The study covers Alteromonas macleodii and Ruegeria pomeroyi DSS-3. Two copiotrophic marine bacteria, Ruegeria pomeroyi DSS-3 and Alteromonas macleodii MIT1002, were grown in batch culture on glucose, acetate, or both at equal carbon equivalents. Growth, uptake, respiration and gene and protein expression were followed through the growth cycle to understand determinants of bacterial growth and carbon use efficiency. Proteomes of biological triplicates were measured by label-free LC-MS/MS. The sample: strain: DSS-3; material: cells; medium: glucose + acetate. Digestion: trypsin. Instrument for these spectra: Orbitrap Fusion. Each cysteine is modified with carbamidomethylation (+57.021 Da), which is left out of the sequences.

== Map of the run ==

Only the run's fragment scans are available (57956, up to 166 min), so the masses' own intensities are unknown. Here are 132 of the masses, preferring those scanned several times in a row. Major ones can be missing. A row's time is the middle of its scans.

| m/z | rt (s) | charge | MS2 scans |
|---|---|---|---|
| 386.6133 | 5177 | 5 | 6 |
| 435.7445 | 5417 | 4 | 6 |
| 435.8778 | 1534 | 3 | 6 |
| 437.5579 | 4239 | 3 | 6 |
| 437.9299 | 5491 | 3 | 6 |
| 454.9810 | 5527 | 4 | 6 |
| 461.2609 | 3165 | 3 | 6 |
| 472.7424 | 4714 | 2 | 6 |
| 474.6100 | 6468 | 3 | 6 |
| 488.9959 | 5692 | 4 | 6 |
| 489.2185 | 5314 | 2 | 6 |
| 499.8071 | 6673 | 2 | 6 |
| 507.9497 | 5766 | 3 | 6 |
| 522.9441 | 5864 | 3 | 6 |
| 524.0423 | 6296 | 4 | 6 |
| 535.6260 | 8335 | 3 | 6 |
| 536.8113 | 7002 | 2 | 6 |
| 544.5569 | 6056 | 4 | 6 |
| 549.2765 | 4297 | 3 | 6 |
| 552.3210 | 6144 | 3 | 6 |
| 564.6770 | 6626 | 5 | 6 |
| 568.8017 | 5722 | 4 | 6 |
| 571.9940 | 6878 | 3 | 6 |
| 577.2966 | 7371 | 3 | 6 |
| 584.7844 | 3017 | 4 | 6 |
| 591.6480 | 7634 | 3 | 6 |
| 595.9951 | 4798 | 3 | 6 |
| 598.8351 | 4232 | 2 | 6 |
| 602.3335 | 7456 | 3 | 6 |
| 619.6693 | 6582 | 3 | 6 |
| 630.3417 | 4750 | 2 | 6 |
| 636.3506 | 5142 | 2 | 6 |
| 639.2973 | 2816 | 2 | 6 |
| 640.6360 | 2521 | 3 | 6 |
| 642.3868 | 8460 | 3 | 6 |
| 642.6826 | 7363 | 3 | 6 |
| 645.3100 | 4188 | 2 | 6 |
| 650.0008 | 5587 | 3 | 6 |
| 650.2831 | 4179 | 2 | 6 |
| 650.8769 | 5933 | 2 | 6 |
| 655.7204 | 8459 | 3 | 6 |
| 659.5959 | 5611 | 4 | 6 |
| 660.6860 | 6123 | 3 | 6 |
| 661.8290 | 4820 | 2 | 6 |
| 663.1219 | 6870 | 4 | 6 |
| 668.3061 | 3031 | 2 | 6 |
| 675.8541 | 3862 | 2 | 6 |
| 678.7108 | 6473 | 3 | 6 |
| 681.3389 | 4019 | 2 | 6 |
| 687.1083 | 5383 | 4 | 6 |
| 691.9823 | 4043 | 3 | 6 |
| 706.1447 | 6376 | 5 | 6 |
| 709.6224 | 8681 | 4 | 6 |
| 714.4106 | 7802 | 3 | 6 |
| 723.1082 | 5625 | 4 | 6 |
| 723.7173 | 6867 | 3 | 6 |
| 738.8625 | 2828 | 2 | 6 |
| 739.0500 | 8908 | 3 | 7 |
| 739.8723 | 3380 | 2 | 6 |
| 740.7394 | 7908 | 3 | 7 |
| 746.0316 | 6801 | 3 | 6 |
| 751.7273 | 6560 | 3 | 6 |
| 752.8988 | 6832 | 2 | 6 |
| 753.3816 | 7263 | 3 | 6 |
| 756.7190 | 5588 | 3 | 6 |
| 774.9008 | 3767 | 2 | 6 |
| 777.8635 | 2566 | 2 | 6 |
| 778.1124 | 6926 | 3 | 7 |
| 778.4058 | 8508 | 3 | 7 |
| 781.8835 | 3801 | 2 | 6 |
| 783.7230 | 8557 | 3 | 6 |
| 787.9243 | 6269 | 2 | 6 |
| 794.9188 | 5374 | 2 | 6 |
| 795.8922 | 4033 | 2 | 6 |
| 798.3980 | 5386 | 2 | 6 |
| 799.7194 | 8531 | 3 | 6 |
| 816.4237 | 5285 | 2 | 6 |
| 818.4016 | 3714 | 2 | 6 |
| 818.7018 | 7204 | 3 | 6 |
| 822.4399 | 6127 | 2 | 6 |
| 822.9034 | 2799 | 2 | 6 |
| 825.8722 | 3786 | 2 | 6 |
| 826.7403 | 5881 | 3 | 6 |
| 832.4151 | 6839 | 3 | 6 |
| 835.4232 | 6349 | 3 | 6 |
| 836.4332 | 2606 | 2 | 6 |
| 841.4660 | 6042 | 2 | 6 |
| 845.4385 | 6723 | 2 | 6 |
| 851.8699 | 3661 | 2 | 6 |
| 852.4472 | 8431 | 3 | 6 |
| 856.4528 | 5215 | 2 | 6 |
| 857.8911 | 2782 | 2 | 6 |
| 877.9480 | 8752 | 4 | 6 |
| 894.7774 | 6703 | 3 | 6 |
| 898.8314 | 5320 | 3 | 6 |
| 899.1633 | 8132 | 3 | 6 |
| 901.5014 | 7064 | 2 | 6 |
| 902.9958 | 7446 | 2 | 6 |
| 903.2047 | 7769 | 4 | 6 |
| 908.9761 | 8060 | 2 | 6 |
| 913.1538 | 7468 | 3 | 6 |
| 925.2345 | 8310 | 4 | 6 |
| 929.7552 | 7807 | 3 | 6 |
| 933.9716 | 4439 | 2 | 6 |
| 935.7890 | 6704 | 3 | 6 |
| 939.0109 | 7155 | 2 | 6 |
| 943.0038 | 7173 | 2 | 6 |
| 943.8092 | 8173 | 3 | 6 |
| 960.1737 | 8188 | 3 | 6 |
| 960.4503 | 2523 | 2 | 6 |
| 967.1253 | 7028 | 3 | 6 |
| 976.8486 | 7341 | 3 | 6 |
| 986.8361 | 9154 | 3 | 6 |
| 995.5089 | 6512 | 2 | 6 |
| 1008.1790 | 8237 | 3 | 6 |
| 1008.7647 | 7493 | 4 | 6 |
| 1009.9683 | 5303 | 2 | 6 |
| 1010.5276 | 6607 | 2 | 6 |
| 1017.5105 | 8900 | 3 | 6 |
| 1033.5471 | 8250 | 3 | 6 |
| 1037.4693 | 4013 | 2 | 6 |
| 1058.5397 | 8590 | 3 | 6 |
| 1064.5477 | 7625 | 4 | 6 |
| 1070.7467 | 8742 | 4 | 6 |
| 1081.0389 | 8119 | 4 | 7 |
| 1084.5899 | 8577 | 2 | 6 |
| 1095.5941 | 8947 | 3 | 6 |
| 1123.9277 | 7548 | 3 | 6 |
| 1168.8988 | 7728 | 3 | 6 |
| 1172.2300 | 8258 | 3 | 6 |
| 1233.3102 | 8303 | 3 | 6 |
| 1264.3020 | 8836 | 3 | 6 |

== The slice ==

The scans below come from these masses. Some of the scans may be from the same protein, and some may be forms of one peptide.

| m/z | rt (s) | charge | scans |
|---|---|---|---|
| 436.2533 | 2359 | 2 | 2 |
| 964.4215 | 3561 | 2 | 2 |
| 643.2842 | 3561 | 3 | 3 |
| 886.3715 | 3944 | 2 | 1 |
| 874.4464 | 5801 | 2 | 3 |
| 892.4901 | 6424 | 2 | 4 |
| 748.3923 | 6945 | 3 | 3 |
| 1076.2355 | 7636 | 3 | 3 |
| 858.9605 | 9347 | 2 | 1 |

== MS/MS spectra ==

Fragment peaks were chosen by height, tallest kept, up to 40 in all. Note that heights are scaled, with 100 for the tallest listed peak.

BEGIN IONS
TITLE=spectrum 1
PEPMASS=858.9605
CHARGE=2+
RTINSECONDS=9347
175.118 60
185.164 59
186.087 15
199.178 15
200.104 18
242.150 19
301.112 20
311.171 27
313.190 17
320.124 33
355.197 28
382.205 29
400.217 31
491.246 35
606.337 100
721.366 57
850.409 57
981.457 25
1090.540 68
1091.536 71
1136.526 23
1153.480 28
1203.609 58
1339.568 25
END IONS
Suggested sequence: AAGIVLTARADGWLM[Oxidation]R
How sure: 35%
Competing matches: ASAGLLITEGAQISAEGK selected as M+1 (20%)
Source protein: a variant or close relative of Carboxyvinyl-carboxyphosphonate phosphorylmutase (SPO1085, Q5LUG9), if the peptide is right
Marked peaks (best match):
- y1, 175.118
- b3, 200.104
- b4, 313.190
- y9, 1091.536

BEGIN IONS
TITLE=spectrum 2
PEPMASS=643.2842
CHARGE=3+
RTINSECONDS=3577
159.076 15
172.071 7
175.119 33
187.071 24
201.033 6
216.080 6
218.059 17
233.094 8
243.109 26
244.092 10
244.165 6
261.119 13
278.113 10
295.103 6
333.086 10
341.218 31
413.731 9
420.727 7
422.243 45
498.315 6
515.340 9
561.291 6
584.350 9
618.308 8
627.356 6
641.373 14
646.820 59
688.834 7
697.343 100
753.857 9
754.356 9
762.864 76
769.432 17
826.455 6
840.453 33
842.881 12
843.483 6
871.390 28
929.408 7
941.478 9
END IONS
Suggested sequence: ADGCMTGNYDQAEALRR
How sure: 99%
Source protein: Carboxyvinyl-carboxyphosphonate phosphorylmutase (SPO1085, Q5LUG9)
Marked peaks:
- a2, 159.076
- int(GN), 172.071
- y1, 175.119
- b2, 187.071
- int(GC), 218.059
- int(MT), 233.094
- b3, 244.092
- int(NY), 278.113
- int(DGC), 333.086
- y7-NH3²⁺, 413.731
- y7²⁺, 422.243
- y4-NH3, 498.315
- y4, 515.340
- y9²⁺, 561.291
- y10²⁺, 618.308
- y5-NH3, 627.356
- y11²⁺, 646.820
- y12-NH3²⁺, 688.834
- y12²⁺, 697.343
- y13-H2O²⁺, 753.857
- y13-NH3²⁺, 754.356
- y13²⁺, 762.864
- y7-NH3, 826.455
- y14²⁺, 842.881
- y7, 843.483
- y15²⁺, 871.390
- y8-NH3, 941.478

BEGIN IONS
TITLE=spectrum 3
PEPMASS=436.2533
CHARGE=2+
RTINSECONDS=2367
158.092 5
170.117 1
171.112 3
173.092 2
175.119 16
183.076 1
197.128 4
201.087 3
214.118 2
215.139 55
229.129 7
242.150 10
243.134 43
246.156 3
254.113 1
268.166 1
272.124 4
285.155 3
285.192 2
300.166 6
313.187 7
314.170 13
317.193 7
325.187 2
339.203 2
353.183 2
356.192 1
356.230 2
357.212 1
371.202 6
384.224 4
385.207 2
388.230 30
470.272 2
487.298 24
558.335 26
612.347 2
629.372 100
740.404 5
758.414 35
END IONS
Suggested sequence: IEAAVAAAR
How sure: 99%
Source protein: Carboxyvinyl-carboxyphosphonate phosphorylmutase (SPO1085, Q5LUG9)
Marked peaks:
- y1-NH3, 158.092
- int(AV), 171.112
- int(EA-CO), 173.092
- y1, 175.119
- int(EA-H2O), 183.076
- int(EA), 201.087
- int(AAA), 214.118
- a2, 215.139
- y2-NH3, 229.129
- int(AAV), 242.150
- b2, 243.134
- y2, 246.156
- int(EAA-H2O), 254.113
- int(EAA), 272.124
- y3-NH3, 300.166
- int(AAVA), 313.187
- b3, 314.170
- y3, 317.193
- a4, 357.212
- y4-NH3, 371.202
- b4, 385.207
- y4, 388.230
- y5-NH3, 470.272
- y5, 487.298
- y6, 558.335
- y7-NH3, 612.347
- y7, 629.372
- y8-H2O, 740.404
- y8, 758.414

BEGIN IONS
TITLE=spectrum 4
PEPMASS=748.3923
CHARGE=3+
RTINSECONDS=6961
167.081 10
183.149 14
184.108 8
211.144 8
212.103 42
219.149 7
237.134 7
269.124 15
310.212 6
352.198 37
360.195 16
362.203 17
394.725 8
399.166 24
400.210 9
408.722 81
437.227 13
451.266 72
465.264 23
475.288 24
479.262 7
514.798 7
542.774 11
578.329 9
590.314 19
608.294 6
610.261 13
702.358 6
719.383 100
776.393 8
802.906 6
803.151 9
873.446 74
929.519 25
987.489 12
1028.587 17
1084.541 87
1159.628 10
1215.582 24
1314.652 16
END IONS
Suggested sequence: TLHVPGNPLVMPNPWDIGSAK
How sure: 99%
Source protein: Carboxyvinyl-carboxyphosphonate phosphorylmutase (SPO1085, Q5LUG9)
Marked peaks:
- int(PL-CO), 183.149
- int(NP-CO), 184.108
- int(PL), 211.144
- int(NP), 212.103
- int(HV), 237.134
- int(PGN), 269.124
- int(PLV), 310.212
- b3, 352.198
- b7²⁺, 360.195
- y4, 362.203
- int(PWD), 399.166
- b8-NH3²⁺, 400.210
- b8²⁺, 408.722
- y8²⁺, 437.227
- b4, 451.266
- b9²⁺, 465.264
- y5, 475.288
- int(PGNPL), 479.262
- b10²⁺, 514.798
- y10²⁺, 542.774
- int(PGNPLV), 578.329
- y6, 590.314
- y11²⁺, 608.294
- int(PNPWD), 610.261
- b7-NH3, 702.358
- b7, 719.383
- y7, 776.393
- y8, 873.446
- b9, 929.519
- y9, 987.489
- b10, 1028.587
- y10, 1084.541
- b11, 1159.628
- y11, 1215.582
- y12, 1314.652

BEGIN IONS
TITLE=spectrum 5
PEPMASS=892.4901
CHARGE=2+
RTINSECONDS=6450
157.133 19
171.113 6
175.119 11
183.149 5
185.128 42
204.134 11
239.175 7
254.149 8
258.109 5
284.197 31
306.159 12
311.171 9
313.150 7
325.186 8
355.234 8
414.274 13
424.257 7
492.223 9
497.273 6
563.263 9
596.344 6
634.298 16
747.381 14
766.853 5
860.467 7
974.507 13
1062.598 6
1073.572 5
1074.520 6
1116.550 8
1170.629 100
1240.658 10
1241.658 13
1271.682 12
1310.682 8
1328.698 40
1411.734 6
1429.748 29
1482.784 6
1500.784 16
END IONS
Suggested sequence: ALVATGTPVNLLAAGEMR
How sure: 99%
Source protein: Carboxyvinyl-carboxyphosphonate phosphorylmutase (SPO1085, Q5LUG9)
Marked peaks:
- a2, 157.133
- int(VA), 171.113
- y1, 175.119
- b2, 185.128
- int(AGE), 258.109
- b3, 284.197
- y2, 306.159
- int(PVN), 311.171
- b4, 355.234
- int(PVNL), 424.257
- y4, 492.223
- y5, 563.263
- b7-H2O, 596.344
- y6, 634.298
- y7, 747.381
- y8, 860.467
- y9, 974.507
- y10, 1073.572
- y11, 1170.629
- y12, 1271.682
- y13-H2O, 1310.682
- y13, 1328.698
- y14-H2O, 1411.734
- y14, 1429.748
- y15-H2O, 1482.784
- y15, 1500.784

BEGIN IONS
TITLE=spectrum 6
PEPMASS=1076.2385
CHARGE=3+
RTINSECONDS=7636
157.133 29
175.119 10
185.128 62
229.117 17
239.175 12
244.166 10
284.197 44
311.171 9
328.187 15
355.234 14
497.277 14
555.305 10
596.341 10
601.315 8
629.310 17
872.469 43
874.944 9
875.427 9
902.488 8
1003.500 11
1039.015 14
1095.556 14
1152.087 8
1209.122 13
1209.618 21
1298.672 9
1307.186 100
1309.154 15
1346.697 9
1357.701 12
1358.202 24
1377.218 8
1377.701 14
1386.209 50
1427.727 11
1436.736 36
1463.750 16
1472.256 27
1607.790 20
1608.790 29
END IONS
Against scan 5, the neutral mass is about 1442.73 Da heavier. Recurring here: scan 5's b2, b3, b4 and y1.
Suggested sequence: ALVATGTPVNLLAAGEMRDLTTEQMGALGVAR
How sure: 90%
Source protein: Carboxyvinyl-carboxyphosphonate phosphorylmutase (SPO1085, Q5LUG9)
Marked peaks:
- a2, 157.133
- y1, 175.119
- b2, 185.128
- int(DL), 229.117
- b3, 284.197
- int(PVN), 311.171
- b4, 355.234
- b7-H2O, 596.341
- y16²⁺, 874.944
- y9, 902.488
- y19²⁺, 1003.500
- y20²⁺, 1039.015
- y21²⁺, 1095.556
- y22²⁺, 1152.087
- y23²⁺, 1209.122
- y23²⁺ 13C, 1209.618
- y25-NH3²⁺, 1298.672
- y25²⁺, 1307.186
- y13, 1346.697
- y26²⁺, 1357.701
- y26²⁺ 13C, 1358.202
- y27-H2O²⁺, 1377.218
- y27-NH3²⁺, 1377.701
- y27²⁺, 1386.209
- y28-H2O²⁺, 1427.727
- y28²⁺, 1436.736
- y29-NH3²⁺, 1463.750
- y29²⁺, 1472.256

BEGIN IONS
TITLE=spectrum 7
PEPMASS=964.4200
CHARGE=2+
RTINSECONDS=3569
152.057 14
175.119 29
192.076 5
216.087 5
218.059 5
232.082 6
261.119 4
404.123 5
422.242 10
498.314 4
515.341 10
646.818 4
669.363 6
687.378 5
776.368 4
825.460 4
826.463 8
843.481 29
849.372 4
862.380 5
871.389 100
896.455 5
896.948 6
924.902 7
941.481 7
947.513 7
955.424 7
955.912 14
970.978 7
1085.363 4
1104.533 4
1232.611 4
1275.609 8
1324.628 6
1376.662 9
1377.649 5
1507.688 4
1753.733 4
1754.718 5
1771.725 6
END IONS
The same neutral mass as scan 2, at another charge and at about the same time. Shared peaks include scan 2's y1, y4, y7, y11²⁺ and y15²⁺.
Suggested sequence: ADGCMTGNYDQAEALRR
How sure: 90%
Source protein: Carboxyvinyl-carboxyphosphonate phosphorylmutase (SPO1085, Q5LUG9)
Marked peaks:
- y1, 175.119
- int(GC), 218.059
- b4, 404.123
- y4-NH3, 498.314
- y4, 515.341
- y11²⁺, 646.818
- y7-H2O, 825.460
- y7, 843.481
- y15-H2O²⁺, 862.380
- y15²⁺, 871.389
- y8-NH3, 941.481
- precursor-H2O²⁺, 955.424
- precursor-NH3²⁺, 955.912
- b10, 1085.363
- y9-NH3, 1104.533
- y11-NH3, 1275.609
- y12-NH3, 1376.662
- y13-NH3, 1507.688
- b16, 1753.733

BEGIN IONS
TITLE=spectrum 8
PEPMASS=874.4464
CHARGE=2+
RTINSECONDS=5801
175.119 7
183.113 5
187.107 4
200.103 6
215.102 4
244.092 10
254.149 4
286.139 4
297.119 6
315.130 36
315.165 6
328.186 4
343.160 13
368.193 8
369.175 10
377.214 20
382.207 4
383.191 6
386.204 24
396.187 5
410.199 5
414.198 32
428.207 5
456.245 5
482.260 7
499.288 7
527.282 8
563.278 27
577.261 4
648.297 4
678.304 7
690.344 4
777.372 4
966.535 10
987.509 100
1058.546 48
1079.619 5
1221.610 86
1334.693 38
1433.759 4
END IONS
Suggested sequence: AGADVIYAPLVDADTTR
How sure: 99%
Source protein: Carboxyvinyl-carboxyphosphonate phosphorylmutase (SPO1085, Q5LUG9)
Marked peaks:
- y1, 175.119
- int(DV-CO), 187.107
- b3, 200.103
- int(DV), 215.102
- int(GAD), 244.092
- int(ADV), 286.139
- b4-H2O, 297.119
- b4, 315.130
- int(DVI), 328.186
- int(GADV), 343.160
- y3, 377.214
- a5, 386.204
- b5-H2O, 396.187
- b5, 414.198
- a6, 499.288
- b6, 527.282
- y5, 563.278
- y6, 678.304
- b7, 690.344
- y7, 777.372
- y9, 987.509
- y10, 1058.546
- y11, 1221.610
- y12, 1334.693
- y13, 1433.759

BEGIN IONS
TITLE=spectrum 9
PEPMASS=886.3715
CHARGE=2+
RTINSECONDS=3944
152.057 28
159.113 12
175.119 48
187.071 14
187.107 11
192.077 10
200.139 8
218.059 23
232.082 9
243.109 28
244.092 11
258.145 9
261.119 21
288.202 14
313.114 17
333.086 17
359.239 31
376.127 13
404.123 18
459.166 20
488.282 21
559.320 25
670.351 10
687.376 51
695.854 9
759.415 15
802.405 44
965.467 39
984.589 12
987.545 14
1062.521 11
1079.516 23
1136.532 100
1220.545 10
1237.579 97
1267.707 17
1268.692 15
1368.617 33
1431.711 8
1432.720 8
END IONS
Compared with scan 7, this peptide measures about 156.10 Da lighter. Recurring here: that scan's b4 and y1. Shifted by that mass: scan 7's y4 to 359.239 (y3 here), y7 to 687.376 (y6 here).
Suggested sequence: ADGCMTGNYDQAEALR
How sure: 99%
Source protein: Carboxyvinyl-carboxyphosphonate phosphorylmutase (SPO1085, Q5LUG9)
Marked peaks:
- y1, 175.119
- b2, 187.071
- int(GC), 218.059
- b3, 244.092
- y2, 288.202
- int(DGC), 333.086
- y3, 359.239
- a4, 376.127
- b4, 404.123
- y4, 488.282
- y5, 559.320
- y6-NH3, 670.351
- y6, 687.376
- y7, 802.405
- y8, 965.467
- y9, 1079.516
- y10, 1136.532
- y11-NH3, 1220.545
- y11, 1237.579
- y12, 1368.617

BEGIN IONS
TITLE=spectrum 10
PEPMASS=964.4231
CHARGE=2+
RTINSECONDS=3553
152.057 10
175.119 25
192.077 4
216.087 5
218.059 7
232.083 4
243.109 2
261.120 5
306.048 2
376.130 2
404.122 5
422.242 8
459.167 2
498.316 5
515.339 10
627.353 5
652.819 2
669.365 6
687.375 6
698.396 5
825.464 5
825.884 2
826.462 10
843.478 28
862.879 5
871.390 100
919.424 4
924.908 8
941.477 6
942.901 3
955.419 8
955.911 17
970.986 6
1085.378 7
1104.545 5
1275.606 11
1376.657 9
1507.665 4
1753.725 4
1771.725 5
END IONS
Same neutral mass as scan 2, at another charge and at about the same time. Recurring here: that scan's y1, y4, y7 and y15²⁺.
Suggested sequence: ADGCMTGNYDQAEALRR
How sure: 90%
Source protein: Carboxyvinyl-carboxyphosphonate phosphorylmutase (SPO1085, Q5LUG9)
Marked peaks:
- y1, 175.119
- int(GC), 218.059
- a4, 376.130
- b4, 404.122
- y4-NH3, 498.316
- y4, 515.339
- y5-NH3, 627.353
- y6-NH3, 698.396
- y7-H2O, 825.464
- y7, 843.478
- y15-NH3²⁺, 862.879
- y15²⁺, 871.390
- y8-NH3, 941.477
- precursor-H2O²⁺, 955.419
- precursor-NH3²⁺, 955.911
- y9-NH3, 1104.545
- y11-NH3, 1275.606
- y12-NH3, 1376.657
- b16, 1753.725

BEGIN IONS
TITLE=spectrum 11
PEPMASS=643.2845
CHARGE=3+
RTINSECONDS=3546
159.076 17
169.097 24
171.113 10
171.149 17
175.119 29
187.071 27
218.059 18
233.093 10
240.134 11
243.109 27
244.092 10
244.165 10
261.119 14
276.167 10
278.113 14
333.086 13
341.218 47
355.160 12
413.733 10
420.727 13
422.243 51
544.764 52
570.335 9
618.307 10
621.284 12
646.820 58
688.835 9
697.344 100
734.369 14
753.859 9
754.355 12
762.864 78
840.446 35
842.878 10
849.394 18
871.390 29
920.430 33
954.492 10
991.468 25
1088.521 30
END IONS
Same precursor as scan 2. Shared peaks include scan 2's y1, y7²⁺, y10²⁺, y11²⁺, y12²⁺, y13²⁺, y14²⁺ and y15²⁺.
Suggested sequence: ADGCMTGNYDQAEALRR
How sure: 99%
Source protein: Carboxyvinyl-carboxyphosphonate phosphorylmutase (SPO1085, Q5LUG9)
Marked peaks:
- a2, 159.076
- y1, 175.119
- b2, 187.071
- int(GC), 218.059
- int(MT), 233.093
- b3, 244.092
- int(NY), 278.113
- int(DGC), 333.086
- y7-NH3²⁺, 413.733
- y7²⁺, 422.243
- y10²⁺, 618.307
- y11²⁺, 646.820
- y12-NH3²⁺, 688.835
- y12²⁺, 697.344
- y13-H2O²⁺, 753.859
- y13-NH3²⁺, 754.355
- y13²⁺, 762.864
- y14²⁺, 842.878
- y15²⁺, 871.390
Probably co-isolated: VVPAADLESETR/2 at m/z 643.83, with y2 276.167, y5 621.284, y6 734.369, y7 849.394, y8 920.430, y9 991.468, y10 1088.521

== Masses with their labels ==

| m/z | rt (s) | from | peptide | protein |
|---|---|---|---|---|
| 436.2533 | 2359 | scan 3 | IEAAVAAAR | Carboxyvinyl-carboxyphosphonate phosphorylmutase (Q5LUG9) |
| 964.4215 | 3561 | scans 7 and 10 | ADGCMTGNYDQAEALRR | Carboxyvinyl-carboxyphosphonate phosphorylmutase (Q5LUG9) |
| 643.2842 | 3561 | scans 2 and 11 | ADGCMTGNYDQAEALRR | Carboxyvinyl-carboxyphosphonate phosphorylmutase (Q5LUG9) |
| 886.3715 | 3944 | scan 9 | ADGCMTGNYDQAEALR | Carboxyvinyl-carboxyphosphonate phosphorylmutase (Q5LUG9) |
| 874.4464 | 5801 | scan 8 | AGADVIYAPLVDADTTR | Carboxyvinyl-carboxyphosphonate phosphorylmutase (Q5LUG9) |
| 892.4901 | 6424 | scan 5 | ALVATGTPVNLLAAGEMR | Carboxyvinyl-carboxyphosphonate phosphorylmutase (Q5LUG9) |
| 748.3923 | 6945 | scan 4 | TLHVPGNPLVMPNPWDIGSAK | Carboxyvinyl-carboxyphosphonate phosphorylmutase (Q5LUG9) |
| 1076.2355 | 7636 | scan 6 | ALVATGTPVNLLAAGEMRDLTTEQMGALGVAR | Carboxyvinyl-carboxyphosphonate phosphorylmutase (Q5LUG9) |
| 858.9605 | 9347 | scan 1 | AAGIVLTARADGWLM[Oxidation]R (only a guess) | a variant or close relative of Carboxyvinyl-carboxyphosphonate phosphorylmutase (Q5LUG9), if the peptide is right |

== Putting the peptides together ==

- Scans 2, 3, 4, 5, 6, 7, 8, 9, 10 and 11: 7 peptides of Carboxyvinyl-carboxyphosphonate phosphorylmutase (SPO1085, Q5LUG9). These scans cover residues 12-32, 133-141, 151-167 and 174-222 of its 268 residues. Scan 1 may belong here too.